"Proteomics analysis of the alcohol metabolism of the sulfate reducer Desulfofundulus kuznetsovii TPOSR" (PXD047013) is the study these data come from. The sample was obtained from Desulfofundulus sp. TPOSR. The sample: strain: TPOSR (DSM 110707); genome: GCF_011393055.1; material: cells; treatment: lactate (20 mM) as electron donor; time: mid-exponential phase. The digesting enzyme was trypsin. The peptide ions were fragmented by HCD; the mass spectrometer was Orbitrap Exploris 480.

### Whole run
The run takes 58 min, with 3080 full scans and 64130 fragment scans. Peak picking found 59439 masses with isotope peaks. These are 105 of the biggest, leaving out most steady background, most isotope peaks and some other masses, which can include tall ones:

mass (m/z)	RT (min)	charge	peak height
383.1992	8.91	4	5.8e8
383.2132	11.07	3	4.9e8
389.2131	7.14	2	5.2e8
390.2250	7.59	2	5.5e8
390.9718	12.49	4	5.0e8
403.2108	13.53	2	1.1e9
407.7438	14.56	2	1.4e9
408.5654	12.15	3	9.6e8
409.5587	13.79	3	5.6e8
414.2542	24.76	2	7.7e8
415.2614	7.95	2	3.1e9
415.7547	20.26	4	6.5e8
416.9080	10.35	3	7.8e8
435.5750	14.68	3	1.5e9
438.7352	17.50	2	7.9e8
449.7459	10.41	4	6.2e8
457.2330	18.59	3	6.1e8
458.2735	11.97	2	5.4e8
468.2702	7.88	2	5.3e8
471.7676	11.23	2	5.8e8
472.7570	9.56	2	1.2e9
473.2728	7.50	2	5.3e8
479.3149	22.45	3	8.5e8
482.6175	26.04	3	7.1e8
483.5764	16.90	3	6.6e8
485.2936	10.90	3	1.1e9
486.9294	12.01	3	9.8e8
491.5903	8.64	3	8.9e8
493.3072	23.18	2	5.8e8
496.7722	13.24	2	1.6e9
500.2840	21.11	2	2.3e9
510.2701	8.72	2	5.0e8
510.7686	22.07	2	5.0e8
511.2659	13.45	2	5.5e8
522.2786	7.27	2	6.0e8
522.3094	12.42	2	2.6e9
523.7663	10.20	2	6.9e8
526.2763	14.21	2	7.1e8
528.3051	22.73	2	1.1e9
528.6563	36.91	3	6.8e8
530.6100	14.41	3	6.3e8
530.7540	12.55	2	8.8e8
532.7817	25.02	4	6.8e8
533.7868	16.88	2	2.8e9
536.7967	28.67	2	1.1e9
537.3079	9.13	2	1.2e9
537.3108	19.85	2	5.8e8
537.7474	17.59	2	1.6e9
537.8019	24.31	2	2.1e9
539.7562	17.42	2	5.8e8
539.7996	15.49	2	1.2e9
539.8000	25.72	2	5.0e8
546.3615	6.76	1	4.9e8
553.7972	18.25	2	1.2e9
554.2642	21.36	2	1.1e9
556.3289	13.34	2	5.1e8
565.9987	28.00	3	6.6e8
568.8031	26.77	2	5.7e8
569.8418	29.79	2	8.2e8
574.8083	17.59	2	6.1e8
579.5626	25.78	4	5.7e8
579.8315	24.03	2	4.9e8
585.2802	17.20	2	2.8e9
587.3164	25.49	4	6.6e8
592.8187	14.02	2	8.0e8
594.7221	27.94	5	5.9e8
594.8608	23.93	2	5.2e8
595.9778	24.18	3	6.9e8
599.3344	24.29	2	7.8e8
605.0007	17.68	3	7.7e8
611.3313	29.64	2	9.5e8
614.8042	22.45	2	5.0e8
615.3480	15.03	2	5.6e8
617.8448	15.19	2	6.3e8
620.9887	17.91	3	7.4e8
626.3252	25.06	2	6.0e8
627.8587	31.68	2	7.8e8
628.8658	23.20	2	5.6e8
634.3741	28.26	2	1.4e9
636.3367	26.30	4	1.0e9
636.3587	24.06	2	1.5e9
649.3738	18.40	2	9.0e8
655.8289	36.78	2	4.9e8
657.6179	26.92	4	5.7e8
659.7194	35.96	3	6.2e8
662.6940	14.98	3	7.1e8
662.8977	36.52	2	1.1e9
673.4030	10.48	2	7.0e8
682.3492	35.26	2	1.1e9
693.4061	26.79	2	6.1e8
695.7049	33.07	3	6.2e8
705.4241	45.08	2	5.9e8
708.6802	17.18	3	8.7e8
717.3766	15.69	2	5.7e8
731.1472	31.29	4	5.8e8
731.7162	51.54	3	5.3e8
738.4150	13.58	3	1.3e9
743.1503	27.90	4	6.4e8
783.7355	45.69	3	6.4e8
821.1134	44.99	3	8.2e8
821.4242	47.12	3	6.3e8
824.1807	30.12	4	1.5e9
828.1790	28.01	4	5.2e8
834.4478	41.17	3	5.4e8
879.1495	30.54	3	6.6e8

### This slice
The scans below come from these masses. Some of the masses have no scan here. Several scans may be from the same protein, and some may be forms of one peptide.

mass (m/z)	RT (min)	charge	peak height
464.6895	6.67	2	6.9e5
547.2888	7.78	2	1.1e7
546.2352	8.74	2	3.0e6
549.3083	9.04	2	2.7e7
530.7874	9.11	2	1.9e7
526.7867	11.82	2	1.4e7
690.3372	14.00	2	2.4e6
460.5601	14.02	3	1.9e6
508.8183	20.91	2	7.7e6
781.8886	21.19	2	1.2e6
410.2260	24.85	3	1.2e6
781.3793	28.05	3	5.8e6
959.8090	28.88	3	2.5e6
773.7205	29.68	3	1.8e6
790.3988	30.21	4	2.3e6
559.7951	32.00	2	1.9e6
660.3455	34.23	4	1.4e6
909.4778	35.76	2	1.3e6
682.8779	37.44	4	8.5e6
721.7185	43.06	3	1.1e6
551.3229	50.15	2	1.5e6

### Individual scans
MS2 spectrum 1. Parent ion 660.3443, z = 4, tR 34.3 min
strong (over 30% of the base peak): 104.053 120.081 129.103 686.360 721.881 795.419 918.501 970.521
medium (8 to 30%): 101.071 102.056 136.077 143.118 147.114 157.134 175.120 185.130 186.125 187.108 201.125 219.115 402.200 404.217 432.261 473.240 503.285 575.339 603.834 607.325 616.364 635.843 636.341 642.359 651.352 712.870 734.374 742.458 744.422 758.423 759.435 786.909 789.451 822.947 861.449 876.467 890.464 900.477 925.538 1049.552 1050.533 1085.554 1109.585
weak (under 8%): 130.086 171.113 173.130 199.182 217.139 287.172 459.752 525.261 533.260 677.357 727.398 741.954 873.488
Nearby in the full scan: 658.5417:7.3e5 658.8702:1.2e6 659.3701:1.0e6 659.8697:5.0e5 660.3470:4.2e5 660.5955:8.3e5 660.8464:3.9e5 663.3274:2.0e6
Peak labels: 120.081: Imm-F, 129.103: y1-H2O, 721.881: y13++, 795.419: y14++, 970.521: y8, 686.360: y12++, 104.053: Imm-M, 918.501: b8, 503.285: y4, 1085.554: y9, 636.341: y11++ iso1, 1049.552: b9, 102.056: Imm-E, 789.451: b7, 744.422: y6, 635.843: y11++, 402.200: internal TGKD, 616.364: y5, 404.217: y3, 186.125: internal GK, 786.909: y14-NH3++, 607.325: y10++, 201.125: internal TV, 185.130: b2, 157.134: a2, 147.114: y1, 900.477: b8-H2O, 219.115: internal FA, 101.071: Imm-Q, 712.870: y13-H2O++, 459.752: b8++, 287.172: internal TGK, 727.398: y6-NH3, 677.357: y12-H2O++, 173.130: internal TV-CO, 525.261: b9++, 130.086: y1-NH3
Likeliest peptide: IAKTVFEEMFATGKDPEQIVQEK
How sure: 0.99
Protein: Aspartyl/glutamyl-tRNA(Asn/Gln) amidotransferase subunit B (gatB, A0A1M6ITQ7, Desulfofundulus thermosubterraneus)

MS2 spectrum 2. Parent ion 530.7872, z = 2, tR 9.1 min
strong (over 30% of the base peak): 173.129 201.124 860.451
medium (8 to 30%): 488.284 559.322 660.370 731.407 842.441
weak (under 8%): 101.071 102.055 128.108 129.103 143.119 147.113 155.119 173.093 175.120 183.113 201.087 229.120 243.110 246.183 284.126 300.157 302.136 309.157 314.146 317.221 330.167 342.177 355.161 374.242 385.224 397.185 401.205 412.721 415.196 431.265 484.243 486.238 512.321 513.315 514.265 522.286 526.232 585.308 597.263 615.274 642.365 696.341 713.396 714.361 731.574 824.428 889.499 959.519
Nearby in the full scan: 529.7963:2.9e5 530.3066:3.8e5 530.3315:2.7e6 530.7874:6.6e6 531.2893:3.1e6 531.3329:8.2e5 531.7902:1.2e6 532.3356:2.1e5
Peak labels: 173.129: a2, 860.451: y10, 201.124: b2, 731.407: y9, 660.370: y8, 488.284: y6, 559.322: y7, 842.441: y10-H2O, 330.167: b3, 129.103: y1-H2O, 147.113: y1, 431.265: y5, 284.126: internal EAT-H2O, 173.093: internal AT, 229.120: internal VE, 374.242: y4, 401.205: b4, 713.396: y9-H2O, 201.087: internal EA, 246.183: y2, 102.055: Imm-E, 243.110: internal AGGG, 317.221: y3, 300.157: internal VEA, 642.365: y8-H2O, 484.243: b5-H2O, 302.136: internal EAT, 959.519: y11, 183.113: b2-H2O
Likeliest peptide: TVEATAGGGAVK
How sure: 0.99
Protein: Nucleoid-associated protein SAMN02745219_02096 (SAMN02745219_02096, A0A1M6HTV7, Desulfofundulus thermosubterraneus)

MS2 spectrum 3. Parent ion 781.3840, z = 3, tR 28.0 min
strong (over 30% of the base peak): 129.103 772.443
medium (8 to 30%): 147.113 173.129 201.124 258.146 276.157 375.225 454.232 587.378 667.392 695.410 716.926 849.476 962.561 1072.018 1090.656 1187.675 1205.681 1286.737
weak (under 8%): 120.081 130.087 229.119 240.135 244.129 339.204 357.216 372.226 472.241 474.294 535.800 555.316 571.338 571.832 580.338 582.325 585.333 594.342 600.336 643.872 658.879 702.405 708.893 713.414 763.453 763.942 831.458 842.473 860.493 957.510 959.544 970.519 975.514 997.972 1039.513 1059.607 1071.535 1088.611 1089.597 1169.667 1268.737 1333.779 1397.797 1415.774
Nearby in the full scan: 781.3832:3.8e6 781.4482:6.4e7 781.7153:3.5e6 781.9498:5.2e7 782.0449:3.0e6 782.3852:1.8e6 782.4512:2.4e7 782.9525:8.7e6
Peak labels: 129.103: y1-H2O, 276.157: y2, 173.129: a2, 201.124: b2, 147.113: y1, 258.146: y2-H2O, 130.087: y1-NH3, 120.081: Imm-F, 970.519: y8, 997.972: y17++
Likeliest peptide: TVFEEM[Oxidation]FATGKDPEQIVQEK
How sure: 0.85
Protein: Aspartyl/glutamyl-tRNA(Asn/Gln) amidotransferase subunit B (gatB, A0A1M6ITQ7, Desulfofundulus thermosubterraneus)
Another precursor seems to contribute: EVKDKIFDLVVEK, 2+, precursor 781.45. Ions: 229.119: b2, 357.216: b3, 375.225: y3, 472.241: b4, 474.294: y4, 587.378: y5, 600.336: b5, 702.405: y6, 849.476: y7, 860.493: b7, 962.561: y8, 975.514: b8, 1090.656: y9, 1187.675: b10, 1205.681: y10, 1286.737: b11, 1333.779: y11

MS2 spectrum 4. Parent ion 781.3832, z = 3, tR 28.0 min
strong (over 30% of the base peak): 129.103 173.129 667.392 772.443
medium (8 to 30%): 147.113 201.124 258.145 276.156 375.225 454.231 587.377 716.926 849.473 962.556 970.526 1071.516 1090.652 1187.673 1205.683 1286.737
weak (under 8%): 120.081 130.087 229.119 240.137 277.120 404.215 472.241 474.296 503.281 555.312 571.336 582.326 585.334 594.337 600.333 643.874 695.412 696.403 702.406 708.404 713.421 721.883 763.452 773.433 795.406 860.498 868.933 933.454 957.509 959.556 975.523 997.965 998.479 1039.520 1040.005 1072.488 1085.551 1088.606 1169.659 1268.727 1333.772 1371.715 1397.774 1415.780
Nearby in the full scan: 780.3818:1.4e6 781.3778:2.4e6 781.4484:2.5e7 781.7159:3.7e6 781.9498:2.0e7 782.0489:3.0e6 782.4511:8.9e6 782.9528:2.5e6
The same precursor as scan 3 and at about the same time. Recurring here: scan 3's b2, y1, y2 and y8.
Peak labels: 129.103: y1-H2O, 173.129: a2, 201.124: b2, 1071.516: y18++, 276.156: y2, 147.113: y1, 258.145: y2-H2O, 970.526: y8, 120.081: Imm-F, 933.454: y16++, 503.281: y4, 130.087: y1-NH3, 721.883: y13++, 1085.551: y9, 404.215: y3, 868.933: y15++, 1371.715: y12
Likeliest peptide: TVFEEM[Oxidation]FATGKDPEQIVQEK
How sure: 0.99
Protein: Aspartyl/glutamyl-tRNA(Asn/Gln) amidotransferase subunit B (gatB, A0A1M6ITQ7, Desulfofundulus thermosubterraneus)
Another precursor seems to contribute: EVKDKIFDLVVEK, 2+, precursor 781.45. Ions: 229.119: b2, 375.225: y3, 472.241: b4, 474.296: y4, 587.377: y5, 600.333: b5, 702.406: y6, 713.421: b6, 849.473: y7, 962.556: y8, 975.523: b8, 1088.606: b9, 1090.652: y9, 1187.673: b10, 1205.683: y10, 1286.737: b11, 1333.772: y11, 1415.780: b12

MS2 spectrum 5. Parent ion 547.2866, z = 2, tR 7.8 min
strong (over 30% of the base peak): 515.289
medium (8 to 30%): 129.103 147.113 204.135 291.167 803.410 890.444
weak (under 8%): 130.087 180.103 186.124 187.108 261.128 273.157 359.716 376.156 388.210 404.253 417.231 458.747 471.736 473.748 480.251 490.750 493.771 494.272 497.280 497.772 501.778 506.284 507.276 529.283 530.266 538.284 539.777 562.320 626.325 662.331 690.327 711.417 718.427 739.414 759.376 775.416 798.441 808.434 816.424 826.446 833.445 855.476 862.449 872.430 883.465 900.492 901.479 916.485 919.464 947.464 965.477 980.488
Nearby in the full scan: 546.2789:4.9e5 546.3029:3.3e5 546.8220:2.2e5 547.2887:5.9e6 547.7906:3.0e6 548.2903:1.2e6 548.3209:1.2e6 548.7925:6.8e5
Peak labels: 515.289: precursor-CH4SO++, 291.167: y3, 204.135: y2, 129.103: y1-H2O, 147.113: y1, 803.410: b7, 890.444: b8, 883.465: b9-CH4SO, 947.464: b9, 826.446: b8-CH4SO, 739.414: b7-CH4SO, 130.087: y1-NH3, 775.416: a7, 538.284: precursor-H2O++, 690.327: b6, 186.124: y2-H2O, 833.445: y8, 490.750: y9++, 816.424: y8-NH3, 718.427: y7, 872.430: b8-H2O, 404.253: y4, 916.485: y9-CH4SO, 273.157: y3-H2O, 626.325: b6-CH4SO, 458.747: y9-CH4SO++, 359.716: y7++, 862.449: a8, 562.320: y6, 919.464: a9, 417.231: y8++, 980.488: y9, 261.128: b2, 187.108: y2-NH3, 662.331: a6, 376.156: b3
Likeliest peptide: LM[Oxidation]DRGTISGK
How sure: 0.90
Protein: a variant or close relative of Aspartyl/glutamyl-tRNA(Asn/Gln) amidotransferase subunit B (gatB, A0A1M6ITQ7, Desulfofundulus thermosubterraneus)

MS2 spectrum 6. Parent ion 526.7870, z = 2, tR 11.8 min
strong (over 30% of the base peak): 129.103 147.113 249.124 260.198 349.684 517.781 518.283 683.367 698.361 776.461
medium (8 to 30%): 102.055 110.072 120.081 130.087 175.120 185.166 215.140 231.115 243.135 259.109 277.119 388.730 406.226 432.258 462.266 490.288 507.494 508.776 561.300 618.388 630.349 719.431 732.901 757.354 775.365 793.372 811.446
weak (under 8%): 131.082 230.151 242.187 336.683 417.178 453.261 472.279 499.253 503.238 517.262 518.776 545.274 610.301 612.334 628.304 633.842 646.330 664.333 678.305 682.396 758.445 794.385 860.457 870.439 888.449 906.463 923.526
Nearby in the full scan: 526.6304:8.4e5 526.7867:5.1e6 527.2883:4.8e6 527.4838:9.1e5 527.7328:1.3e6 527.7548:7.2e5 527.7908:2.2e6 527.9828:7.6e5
Peak labels: 518.283: precursor-H2O++ iso1, 517.781: precursor-H2O++, 776.461: y7, 249.124: a2, 147.113: y1, 129.103: y1-H2O, 260.198: y2, 462.266: y8++, 775.365: b7-H2O, 130.087: y1-NH3, 388.730: y7++, 490.288: y4, 618.388: y5, 215.140: internal EI-CO, 243.135: internal EI, 793.372: b7, 120.081: Imm-F, 259.109: b2-H2O, 719.431: y6, 102.055: a1, 277.119: b2, 888.449: b8-H2O, 472.279: y4-H2O, 664.333: b6, 906.463: b8, 923.526: y8, 758.445: y7-H2O, 242.187: y2-H2O, 545.274: b5-H2O, 417.178: b4-H2O, 453.261: y8-H2O++, 230.151: internal TK
Likeliest peptide: EFGTKTEIK
How sure: 0.99
Protein: Aspartyl/glutamyl-tRNA(Asn/Gln) amidotransferase subunit B (gatB, A0A1M6ITQ7, Desulfofundulus thermosubterraneus)

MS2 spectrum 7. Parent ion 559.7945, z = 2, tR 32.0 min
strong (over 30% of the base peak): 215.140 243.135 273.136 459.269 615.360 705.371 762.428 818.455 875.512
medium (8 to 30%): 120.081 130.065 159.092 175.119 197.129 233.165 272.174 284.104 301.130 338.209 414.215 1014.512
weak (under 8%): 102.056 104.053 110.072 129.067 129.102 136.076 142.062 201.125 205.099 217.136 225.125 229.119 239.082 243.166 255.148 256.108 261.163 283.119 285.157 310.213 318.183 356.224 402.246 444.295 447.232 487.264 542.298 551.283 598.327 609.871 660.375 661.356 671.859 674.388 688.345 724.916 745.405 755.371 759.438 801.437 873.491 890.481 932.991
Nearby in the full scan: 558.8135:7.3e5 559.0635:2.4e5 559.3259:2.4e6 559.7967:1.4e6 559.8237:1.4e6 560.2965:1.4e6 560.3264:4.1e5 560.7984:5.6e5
Peak labels: 705.371: y6, 818.455: y7, 273.136: a2, 120.081: Imm-F, 301.130: b2, 414.215: b3, 159.092: Imm-W, 175.119: y1, 284.104: b2-NH3, 272.174: y2, 487.264: y4, 255.148: y2-NH3, 283.119: b2-H2O, 688.345: y6-NH3, 551.283: precursor-NH3++
Likeliest peptide: NWLFANTPR
How sure: 0.98
Protein: Transposase (SAMN02745219_01524, A0A1M6FRJ3, Desulfofundulus thermosubterraneus)
Another precursor seems to contribute: EIIFGVGGGIR, 2+, precursor 559.32. Ions: 243.135: b2, 402.246: y4, 459.269: y5, 615.360: y7, 762.428: y8, 875.512: y9

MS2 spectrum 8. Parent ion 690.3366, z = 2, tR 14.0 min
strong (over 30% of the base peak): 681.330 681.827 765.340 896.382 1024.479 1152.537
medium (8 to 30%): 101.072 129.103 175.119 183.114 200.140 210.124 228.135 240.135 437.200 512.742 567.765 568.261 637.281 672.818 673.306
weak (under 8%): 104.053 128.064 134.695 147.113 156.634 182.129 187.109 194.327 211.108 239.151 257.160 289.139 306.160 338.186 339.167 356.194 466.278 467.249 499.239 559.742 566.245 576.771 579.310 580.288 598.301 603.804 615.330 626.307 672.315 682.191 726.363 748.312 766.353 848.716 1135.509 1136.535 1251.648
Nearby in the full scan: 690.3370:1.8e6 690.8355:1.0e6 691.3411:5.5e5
Peak labels: 681.827: precursor-NH3++, 681.330: precursor-H2O++, 896.382: y7, 1152.537: y9, 1024.479: y8, 765.340: y6, 200.140: a2, 637.281: y5, 568.261: y9-NH3++, 567.765: y9-H2O++, 101.072: a1, 228.135: b2, 210.124: b2-H2O, 437.200: y3, 175.119: y1, 512.742: y8++, 576.771: y9++, 338.186: b3-H2O, 566.245: y4, 339.167: b3-NH3, 598.301: b5-NH3, 748.312: y6-NH3, 1135.509: y9-NH3, 306.160: y2, 356.194: b3, 211.108: b2-NH3, 626.307: y10++, 466.278: b4-H2O, 257.160: internal QK, 726.363: b6-NH3, 615.330: b5, 104.053: Imm-M
Likeliest peptide: QVQKMQAEMMR
How sure: 0.99
Protein: Nucleoid-associated protein SAMN02745219_02096 (SAMN02745219_02096, A0A1M6HTV7, Desulfofundulus thermosubterraneus)

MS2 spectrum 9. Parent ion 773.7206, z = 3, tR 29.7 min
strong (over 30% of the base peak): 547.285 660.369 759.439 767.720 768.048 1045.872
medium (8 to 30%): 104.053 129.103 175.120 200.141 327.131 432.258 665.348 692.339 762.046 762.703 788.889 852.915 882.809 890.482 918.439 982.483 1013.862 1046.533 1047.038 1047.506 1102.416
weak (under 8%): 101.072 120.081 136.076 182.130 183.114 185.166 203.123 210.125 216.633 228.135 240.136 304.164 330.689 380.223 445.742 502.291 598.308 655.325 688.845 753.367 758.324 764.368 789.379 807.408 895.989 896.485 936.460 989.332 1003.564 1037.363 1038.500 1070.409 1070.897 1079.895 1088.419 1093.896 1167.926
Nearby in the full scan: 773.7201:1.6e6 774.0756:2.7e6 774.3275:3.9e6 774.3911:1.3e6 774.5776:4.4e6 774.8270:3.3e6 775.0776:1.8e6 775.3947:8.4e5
Compared with scan 8, this peptide measures about 939.48 Da heavier. Recurring here: that scan's b2 and y1. Shifted by that mass, divided by the ion's charge: scan 8's y8++ to 982.483 (y16++ here).
Peak labels: 768.048: precursor-NH3+++, 767.720: precursor-H2O+++, 918.439: y15++, 982.483: y16++, 852.915: y14++, 104.053: Imm-M, 175.120: y1, 200.141: a2, 788.889: y13++, 101.072: a1, 228.135: b2, 753.367: y12++, 210.125: b2-H2O, 688.845: y11++, 655.325: y16+++, 598.308: b5-NH3
Likeliest peptide: QVQKMQAEMMRLQEELGNR
How sure: 0.90
Protein: Nucleoid-associated protein SAMN02745219_02096 (SAMN02745219_02096, A0A1M6HTV7, Desulfofundulus thermosubterraneus)

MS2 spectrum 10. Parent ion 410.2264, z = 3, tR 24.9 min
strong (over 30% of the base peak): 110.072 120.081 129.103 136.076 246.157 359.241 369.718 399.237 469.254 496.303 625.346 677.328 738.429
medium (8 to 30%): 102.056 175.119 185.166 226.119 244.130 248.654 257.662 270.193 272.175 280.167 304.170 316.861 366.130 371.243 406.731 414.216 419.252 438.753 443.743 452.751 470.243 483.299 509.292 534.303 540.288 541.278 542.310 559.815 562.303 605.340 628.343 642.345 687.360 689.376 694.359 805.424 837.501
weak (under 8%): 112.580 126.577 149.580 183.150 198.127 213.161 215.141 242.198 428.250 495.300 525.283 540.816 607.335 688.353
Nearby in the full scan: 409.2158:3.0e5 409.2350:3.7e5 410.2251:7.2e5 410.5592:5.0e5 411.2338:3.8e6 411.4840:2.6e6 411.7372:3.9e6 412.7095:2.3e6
Peak labels: 120.081: Imm-F, 469.254: y4, 540.288: y5, 542.310: b4, 175.119: y1, 226.119: b2-NH3, 470.243: b8-H2O++, 687.360: y6, 689.376: b5, 272.175: y2, 414.216: internal NWL, 525.283: b4-NH3
Likeliest peptide: KNWLFANT[Dehydrated]PR
How sure: 0.85
Protein: Transposase (SAMN02745219_01524, A0A1M6FRJ3, Desulfofundulus thermosubterraneus)

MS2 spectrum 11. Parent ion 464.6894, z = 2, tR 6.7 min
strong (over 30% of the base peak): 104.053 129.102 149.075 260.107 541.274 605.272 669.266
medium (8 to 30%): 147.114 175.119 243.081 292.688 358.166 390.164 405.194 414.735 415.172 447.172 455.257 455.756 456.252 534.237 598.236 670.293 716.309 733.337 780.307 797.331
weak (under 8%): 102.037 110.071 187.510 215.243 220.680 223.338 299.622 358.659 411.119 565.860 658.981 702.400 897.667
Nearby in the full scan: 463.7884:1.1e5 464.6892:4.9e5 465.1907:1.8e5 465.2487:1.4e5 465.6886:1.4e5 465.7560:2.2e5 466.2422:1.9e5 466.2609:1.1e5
Peak labels: 104.053: Imm-M, 605.272: y5-CH4SO, 669.266: y5, 260.107: b2, 175.119: y1, 243.081: b2-NH3, 733.337: y6-CH4SO, 598.236: y4, 390.164: y6-H2O++, 797.331: y6, 534.237: y4-CH4SO, 405.194: y3-CH4SO, 780.307: y6-NH3, 299.622: y4++
Likeliest peptide: MQAEM[Oxidation]M[Oxidation]R
How sure: 0.75
Protein: Nucleoid-associated protein SAMN02745219_02096 (SAMN02745219_02096, A0A1M6HTV7, Desulfofundulus thermosubterraneus), if the peptide is right

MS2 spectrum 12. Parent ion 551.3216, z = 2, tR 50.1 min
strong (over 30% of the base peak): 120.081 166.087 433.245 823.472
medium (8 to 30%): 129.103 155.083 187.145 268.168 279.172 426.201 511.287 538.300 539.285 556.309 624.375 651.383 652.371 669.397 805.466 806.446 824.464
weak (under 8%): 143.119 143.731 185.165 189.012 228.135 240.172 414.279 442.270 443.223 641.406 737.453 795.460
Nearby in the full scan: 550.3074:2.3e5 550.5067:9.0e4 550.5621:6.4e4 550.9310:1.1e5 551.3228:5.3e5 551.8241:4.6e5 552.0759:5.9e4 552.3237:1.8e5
Peak labels: 166.087: y1, 120.081: Imm-F, 433.245: y4, 823.472: b9, 268.168: internal LPG, 556.309: b6, 155.083: internal PG, 669.397: b7, 539.285: b6-NH3, 279.172: y2, 652.371: b7-NH3, 651.383: b7-H2O, 806.446: b9-NH3, 187.145: a2, 538.300: b6-H2O, 805.466: b9-H2O, 442.270: b5, 641.406: a7, 228.135: internal LN
Likeliest peptide: LTGGLNLPGLF
How sure: 0.90
Runners-up: LTGGLNIPGLF (prob. 0.10)
These differ only by I and L, which have the same mass.
Protein: Nucleoid-associated protein SAMN02745219_02096 (SAMN02745219_02096, A0A1M6HTV7, Desulfofundulus thermosubterraneus)

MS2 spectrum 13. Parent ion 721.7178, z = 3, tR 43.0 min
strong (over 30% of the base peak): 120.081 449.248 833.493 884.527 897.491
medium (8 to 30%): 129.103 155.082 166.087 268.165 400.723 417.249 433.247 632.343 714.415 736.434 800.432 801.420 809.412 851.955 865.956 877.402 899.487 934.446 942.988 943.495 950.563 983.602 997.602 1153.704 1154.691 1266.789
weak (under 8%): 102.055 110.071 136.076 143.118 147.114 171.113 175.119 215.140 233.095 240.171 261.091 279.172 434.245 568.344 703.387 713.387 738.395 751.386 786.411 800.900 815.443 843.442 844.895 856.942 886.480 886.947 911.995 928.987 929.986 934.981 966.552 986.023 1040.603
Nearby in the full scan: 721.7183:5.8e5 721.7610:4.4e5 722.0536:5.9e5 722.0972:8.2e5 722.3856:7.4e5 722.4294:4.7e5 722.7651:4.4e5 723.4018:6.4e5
Against scan 12, this peptide measures about 1061.50 Da heavier. Shared peaks include scan 12's y1, y2 and y4.
Peak labels: 120.081: Imm-F, 166.087: y1, 433.247: y4, 943.495: b18++ iso1, 809.412: b15++, 942.988: b18++, 268.165: internal LPG, 865.956: b16++, 877.402: b7, 102.055: a1, 800.900: b15-NH3++, 856.942: b16-H2O++, 261.091: b2, 279.172: y2, 233.095: a2
Likeliest peptide: EMVTREMGKLTGGLNLPGLF
How sure: 0.90
Protein: Nucleoid-associated protein SAMN02745219_02096 (SAMN02745219_02096, A0A1M6HTV7, Desulfofundulus thermosubterraneus)
Another precursor seems to contribute: VGLPKFLEVIGLPPAPQM[Oxidation]IK, 3+, precursor 721.76. Ions: 147.114: y1, 632.343: y5, 703.387: y6, 800.432: y7, 884.527: b8, 897.491: y8, 983.602: b9, 1153.704: b11, 1266.789: b12

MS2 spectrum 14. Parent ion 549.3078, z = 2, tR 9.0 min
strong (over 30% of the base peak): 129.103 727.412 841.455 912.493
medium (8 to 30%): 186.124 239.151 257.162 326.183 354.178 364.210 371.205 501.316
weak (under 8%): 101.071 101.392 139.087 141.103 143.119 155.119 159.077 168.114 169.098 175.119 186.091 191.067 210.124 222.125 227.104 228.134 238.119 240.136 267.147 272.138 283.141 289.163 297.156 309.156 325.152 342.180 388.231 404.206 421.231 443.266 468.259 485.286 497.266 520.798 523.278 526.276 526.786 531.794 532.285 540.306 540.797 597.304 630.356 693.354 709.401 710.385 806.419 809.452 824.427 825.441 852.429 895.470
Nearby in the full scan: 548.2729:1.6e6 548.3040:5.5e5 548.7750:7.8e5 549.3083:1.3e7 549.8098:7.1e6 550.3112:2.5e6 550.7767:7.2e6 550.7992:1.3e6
Peak labels: 727.412: y6, 912.493: y8, 841.455: y7, 186.124: b2, 239.151: b3-H2O, 354.178: b4-NH3, 371.205: b4, 364.210: y6++, 501.316: y4, 257.162: b3, 540.797: precursor-NH3++, 630.356: y5, 175.119: y1, 388.231: y3, 520.798: y9++, 710.385: b7, 169.098: b2-NH3, 824.427: y7-NH3, 289.163: y2, 240.136: b3-NH3, 895.470: y8-NH3, 693.354: b7-NH3, 468.259: b5, 283.141: internal ANP, 168.114: b2-H2O, 540.306: precursor-H2O++, 272.138: y2-NH3, 227.104: internal PE, 809.452: b8, 597.304: b6, 709.401: y6-H2O, 421.231: y7++
Likeliest peptide: GKANPELVNR
How sure: 0.99
Protein: Aspartyl/glutamyl-tRNA(Asn/Gln) amidotransferase subunit B (gatB, A0A1M6ITQ7, Desulfofundulus thermosubterraneus)

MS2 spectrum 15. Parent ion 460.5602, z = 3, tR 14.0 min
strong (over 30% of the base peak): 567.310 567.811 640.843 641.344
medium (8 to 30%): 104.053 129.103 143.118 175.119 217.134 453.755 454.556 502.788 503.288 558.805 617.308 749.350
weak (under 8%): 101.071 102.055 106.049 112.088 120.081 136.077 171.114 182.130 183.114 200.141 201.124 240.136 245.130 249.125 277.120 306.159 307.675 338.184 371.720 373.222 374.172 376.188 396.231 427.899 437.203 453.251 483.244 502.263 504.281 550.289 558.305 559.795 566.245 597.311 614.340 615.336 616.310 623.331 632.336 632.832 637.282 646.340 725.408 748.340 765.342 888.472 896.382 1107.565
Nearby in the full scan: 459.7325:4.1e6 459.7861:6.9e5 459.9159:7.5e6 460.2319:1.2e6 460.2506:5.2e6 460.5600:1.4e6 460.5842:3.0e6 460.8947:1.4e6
Same neutral mass as scan 8, in a different charge state and at about the same time. Recurring here: that scan's b5, y1, y2, y3, y4, y5, y6 and y7.
Peak labels: 175.119: y1, 104.053: Imm-M, 454.556: precursor-H2O+++, 637.282: y5, 566.245: y4, 437.203: y3, 374.172: y6-H2O++, 765.342: y6, 101.071: a1, 896.382: y7, 306.159: y2, 615.336: b5, 338.184: b3-H2O, 102.055: Imm-E, 112.088: Imm-R-NH3, 200.141: a2
Likeliest peptide: QVQKMQAEMMR
How sure: 0.99
Protein: Nucleoid-associated protein SAMN02745219_02096 (SAMN02745219_02096, A0A1M6HTV7, Desulfofundulus thermosubterraneus)

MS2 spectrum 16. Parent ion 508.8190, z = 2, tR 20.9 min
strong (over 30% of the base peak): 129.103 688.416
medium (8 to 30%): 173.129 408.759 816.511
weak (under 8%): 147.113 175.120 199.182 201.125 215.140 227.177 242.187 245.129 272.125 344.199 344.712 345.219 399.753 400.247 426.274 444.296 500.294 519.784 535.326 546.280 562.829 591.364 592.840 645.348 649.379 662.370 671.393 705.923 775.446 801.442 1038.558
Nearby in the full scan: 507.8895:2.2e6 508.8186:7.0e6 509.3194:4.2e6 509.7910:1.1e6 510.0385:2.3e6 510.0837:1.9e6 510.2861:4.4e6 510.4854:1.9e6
Peak labels: 688.416: y6, 173.129: a2, 408.759: y7++, 816.511: y7, 591.364: y5, 344.712: y6++, 400.247: y7-NH3++, 444.296: y4, 175.120: y1, 201.125: b2, 344.199: internal PFV, 671.393: y6-NH3, 245.129: internal PF, 242.187: internal IK, 426.274: b4
Likeliest peptide: SIKPFVIGR
How sure: 0.99
Protein: Transposase (SAMN02745219_01524, A0A1M6FRJ3, Desulfofundulus thermosubterraneus)

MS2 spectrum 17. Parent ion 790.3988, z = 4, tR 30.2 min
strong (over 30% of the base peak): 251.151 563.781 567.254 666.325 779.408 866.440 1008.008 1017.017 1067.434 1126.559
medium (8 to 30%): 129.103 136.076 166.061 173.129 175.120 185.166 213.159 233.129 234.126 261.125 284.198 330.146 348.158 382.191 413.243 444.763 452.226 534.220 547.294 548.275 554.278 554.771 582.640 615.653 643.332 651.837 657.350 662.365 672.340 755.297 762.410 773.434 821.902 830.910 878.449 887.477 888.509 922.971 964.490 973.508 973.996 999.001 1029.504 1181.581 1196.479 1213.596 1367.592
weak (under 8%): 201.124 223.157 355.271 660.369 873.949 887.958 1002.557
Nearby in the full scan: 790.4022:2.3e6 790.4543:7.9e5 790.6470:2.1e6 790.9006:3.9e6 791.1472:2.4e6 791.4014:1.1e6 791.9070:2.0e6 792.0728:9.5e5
Peak labels: 666.325: y5, 866.440: y7, 567.254: y4, 1126.559: y9, 563.781: y9++, 251.151: b2, 779.408: y6, 1008.008: b19-H2O++, 1017.017: b19++, 452.226: y3, 922.971: b17++, 1029.504: y8, 233.129: internal PY-CO, 964.490: b18-H2O++, 830.910: b15++, 330.146: internal SPY-H2O, 136.076: Imm-Y, 973.508: b18++, 554.278: b15+++, 382.191: b3, 1181.581: b22-H2O++, 213.159: internal LV, 348.158: internal SPY, 878.449: b16-H2O++, 173.129: internal SL-CO, 185.166: internal LV-CO, 261.125: internal PY, 755.297: b6, 554.771: y9-H2O++, 821.902: b15-H2O++, 175.120: y1, 615.653: b17+++, 1213.596: y10, 201.124: internal SL, 355.271: internal KLI, 223.157: a2
Likeliest peptide: IHMEEDAGKLIHQGTIATSPYSLVDYNR
How sure: 0.99
Protein: Aspartyl/glutamyl-tRNA(Asn/Gln) amidotransferase subunit B (gatB, A0A1M6ITQ7, Desulfofundulus thermosubterraneus)

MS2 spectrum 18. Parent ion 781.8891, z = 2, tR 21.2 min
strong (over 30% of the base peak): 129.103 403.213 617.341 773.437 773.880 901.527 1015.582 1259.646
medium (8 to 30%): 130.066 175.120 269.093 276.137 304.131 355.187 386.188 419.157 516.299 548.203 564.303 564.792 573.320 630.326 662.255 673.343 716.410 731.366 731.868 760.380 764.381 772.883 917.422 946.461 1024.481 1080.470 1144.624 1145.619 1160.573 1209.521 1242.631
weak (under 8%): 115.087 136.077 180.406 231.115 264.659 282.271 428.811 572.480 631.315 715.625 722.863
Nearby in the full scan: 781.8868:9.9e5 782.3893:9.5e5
Peak labels: 773.437: y7, 403.213: y3, 1259.646: y11, 1015.582: y9, 901.527: y8, 617.341: y5, 304.131: b2, 276.137: a2, 731.868: y12++ iso1, 630.326: y11++, 175.120: y1, 419.157: b3, 731.366: y12++, 516.299: y4, 716.410: y6, 1145.619: y10 iso1, 1242.631: y11-NH3, 386.188: y3-NH3, 1144.624: y10, 772.883: precursor-H2O++, 662.255: b5, 548.203: b4, 564.303: y10-NH3++, 1160.573: b10
Likeliest peptide: TW[Oxidation]DENKGVTLPMR
How sure: 0.90
Protein: Aspartyl/glutamyl-tRNA(Asn/Gln) amidotransferase subunit B (gatB, A0A1M6ITQ7, Desulfofundulus thermosubterraneus)

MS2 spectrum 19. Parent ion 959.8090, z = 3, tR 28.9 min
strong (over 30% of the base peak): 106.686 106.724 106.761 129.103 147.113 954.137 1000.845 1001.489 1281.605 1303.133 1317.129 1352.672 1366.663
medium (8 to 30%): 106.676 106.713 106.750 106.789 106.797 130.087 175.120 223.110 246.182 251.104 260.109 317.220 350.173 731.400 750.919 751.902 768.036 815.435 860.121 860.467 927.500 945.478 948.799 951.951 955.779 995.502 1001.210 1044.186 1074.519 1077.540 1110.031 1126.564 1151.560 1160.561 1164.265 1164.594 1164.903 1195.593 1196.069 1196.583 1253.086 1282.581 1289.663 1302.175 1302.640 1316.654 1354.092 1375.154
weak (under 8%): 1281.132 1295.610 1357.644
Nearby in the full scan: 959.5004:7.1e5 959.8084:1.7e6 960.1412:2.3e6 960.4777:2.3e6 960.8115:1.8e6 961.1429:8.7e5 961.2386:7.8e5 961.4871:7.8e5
Relative to scan 2, this peptide measures about 1816.85 Da heavier. The peaks in common include scan 2's y1, y2, y3 and y9.
Peak labels: 147.113: y1, 129.103: y1-H2O, 954.137: precursor-NH3+++, 130.087: y1-NH3, 246.182: y2, 750.919: y16++, 260.109: b2, 815.435: y17++, 731.400: y9, 317.220: y3, 1357.644: b26-NH3++
Likeliest peptide: MQAEMMRLQEELGNRTVEATAGGGAVK
How sure: 0.90
Protein: Nucleoid-associated protein SAMN02745219_02096 (SAMN02745219_02096, A0A1M6HTV7, Desulfofundulus thermosubterraneus)

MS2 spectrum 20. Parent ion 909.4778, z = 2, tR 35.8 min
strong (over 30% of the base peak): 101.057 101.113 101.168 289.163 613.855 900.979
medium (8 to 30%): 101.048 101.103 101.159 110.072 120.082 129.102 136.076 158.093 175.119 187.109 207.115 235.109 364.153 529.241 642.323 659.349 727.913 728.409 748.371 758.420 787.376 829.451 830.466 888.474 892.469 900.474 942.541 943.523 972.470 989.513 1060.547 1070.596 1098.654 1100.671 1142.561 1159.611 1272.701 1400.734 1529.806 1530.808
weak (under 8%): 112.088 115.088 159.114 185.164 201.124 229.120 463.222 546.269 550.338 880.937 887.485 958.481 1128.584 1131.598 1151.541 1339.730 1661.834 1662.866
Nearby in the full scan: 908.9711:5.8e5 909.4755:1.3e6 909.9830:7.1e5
Peak labels: 613.855: y11++, 900.979: precursor-NH3++, 289.163: y3, 728.409: y13++ iso1, 829.451: y8, 136.076: Imm-Y, 175.119: y1, 727.913: y13++, 1070.596: y10, 659.349: y6, 364.153: b3, 1530.808: b13 iso1, 758.420: y7, 942.541: y9, 1159.611: b10, 1272.701: b11, 1529.806: b13, 1060.547: b9, 989.513: b8, 235.109: b2, 900.474: precursor-H2O++, 748.371: b6, 207.115: a2, 642.323: y6-NH3, 158.093: y1-NH3, 529.241: y5-NH3, 972.470: b8-NH3, 112.088: Imm-R-NH3, 201.124: internal EV-CO, 229.120: internal EV, 546.269: y5, 463.222: b4
Likeliest peptide: AYEVERQIAVLQEGGR
How sure: 0.99
Protein: Aspartyl/glutamyl-tRNA(Asn/Gln) amidotransferase subunit B (gatB, A0A1M6ITQ7, Desulfofundulus thermosubterraneus)

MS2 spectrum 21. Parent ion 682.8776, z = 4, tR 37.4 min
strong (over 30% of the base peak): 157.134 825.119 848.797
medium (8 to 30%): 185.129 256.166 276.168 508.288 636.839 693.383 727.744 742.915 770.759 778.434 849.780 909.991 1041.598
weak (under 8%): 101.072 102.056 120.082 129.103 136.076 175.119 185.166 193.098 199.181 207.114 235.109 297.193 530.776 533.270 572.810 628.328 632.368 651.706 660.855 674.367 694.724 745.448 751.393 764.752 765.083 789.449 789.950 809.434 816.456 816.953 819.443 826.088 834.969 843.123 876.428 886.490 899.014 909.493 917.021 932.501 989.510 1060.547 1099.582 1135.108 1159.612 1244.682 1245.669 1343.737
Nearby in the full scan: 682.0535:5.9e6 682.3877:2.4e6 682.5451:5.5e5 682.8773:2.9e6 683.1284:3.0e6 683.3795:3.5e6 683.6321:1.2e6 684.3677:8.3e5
Peak labels: 848.797: y22+++, 825.119: y21+++, 157.134: a2, 185.129: b2, 770.759: y20+++, 778.434: y14++, 727.744: y19+++, 742.915: y13++, 636.839: y11++, 693.383: y12++, 276.168: y2, 256.166: b3, 508.288: y9++, 572.810: y10++, 1060.547: b9, 136.076: Imm-Y, 694.724: y18+++, 175.119: y1, 651.706: y17+++, 886.490: y23+++, 834.969: y15++, 628.328: y11-NH3++, 530.776: b9++, 207.114: internal AY-CO, 899.014: y16++, 235.109: internal AY, 101.072: Imm-Q, 102.056: Imm-E, 533.270: y4, 1343.737: b12
Likeliest peptide: ALAYEVERQIAVLQEGGRIVQETR
How sure: 0.99
Protein: Aspartyl/glutamyl-tRNA(Asn/Gln) amidotransferase subunit B (gatB, A0A1M6ITQ7, Desulfofundulus thermosubterraneus)

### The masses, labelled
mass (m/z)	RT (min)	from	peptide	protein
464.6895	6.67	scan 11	MQAEM[Oxidation]M[Oxidation]R (uncertain)	Nucleoid-associated protein SAMN02745219_02096 (A0A1M6HTV7), if the peptide is right
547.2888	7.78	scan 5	LM[Oxidation]DRGTISGK	a variant or close relative of gatB
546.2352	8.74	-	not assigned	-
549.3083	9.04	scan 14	GKANPELVNR	gatB
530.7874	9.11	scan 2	TVEATAGGGAVK	Nucleoid-associated protein SAMN02745219_02096 (A0A1M6HTV7)
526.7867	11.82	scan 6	EFGTKTEIK	gatB
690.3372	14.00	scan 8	QVQKMQAEMMR	Nucleoid-associated protein SAMN02745219_02096 (A0A1M6HTV7)
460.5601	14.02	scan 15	QVQKMQAEMMR	Nucleoid-associated protein SAMN02745219_02096 (A0A1M6HTV7)
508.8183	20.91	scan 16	SIKPFVIGR	Transposase (A0A1M6FRJ3)
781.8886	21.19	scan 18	TW[Oxidation]DENKGVTLPMR	gatB
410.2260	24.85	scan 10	KNWLFANT[Dehydrated]PR	Transposase (A0A1M6FRJ3)
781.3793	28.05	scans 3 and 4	TVFEEM[Oxidation]FATGKDPEQIVQEK	gatB
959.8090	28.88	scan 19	MQAEMMRLQEELGNRTVEATAGGGAVK	Nucleoid-associated protein SAMN02745219_02096 (A0A1M6HTV7)
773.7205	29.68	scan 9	QVQKMQAEMMRLQEELGNR	Nucleoid-associated protein SAMN02745219_02096 (A0A1M6HTV7)
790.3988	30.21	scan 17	IHMEEDAGKLIHQGTIATSPYSLVDYNR	gatB
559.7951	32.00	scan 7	NWLFANTPR	Transposase (A0A1M6FRJ3)
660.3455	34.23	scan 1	IAKTVFEEMFATGKDPEQIVQEK	gatB
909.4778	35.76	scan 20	AYEVERQIAVLQEGGR	gatB
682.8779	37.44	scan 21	ALAYEVERQIAVLQEGGRIVQETR	gatB
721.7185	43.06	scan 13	EMVTREMGKLTGGLNLPGLF	Nucleoid-associated protein SAMN02745219_02096 (A0A1M6HTV7)
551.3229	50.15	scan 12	LTGGLNLPGLF	Nucleoid-associated protein SAMN02745219_02096 (A0A1M6HTV7)

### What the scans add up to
- Scans 1, 3, 4, 5, 6, 14, 17, 18, 20 and 21: 9 peptides of Aspartyl/glutamyl-tRNA(Asn/Gln) amidotransferase subunit B (gatB, A0A1M6ITQ7, Desulfofundulus thermosubterraneus) or of its close relatives.
- Scans 2, 8, 9, 12, 13, 15 and 19: 6 peptides of Nucleoid-associated protein SAMN02745219_02096 (SAMN02745219_02096, A0A1M6HTV7, Desulfofundulus thermosubterraneus). These scans cover residues 12-42 and 86-105 of its 105 residues. Scan 11 may belong here too.
- Scans 7, 10 and 16: 3 peptides of Transposase (SAMN02745219_01524, A0A1M6FRJ3, Desulfofundulus thermosubterraneus). These scans cover residues 469-487 of its 549 residues.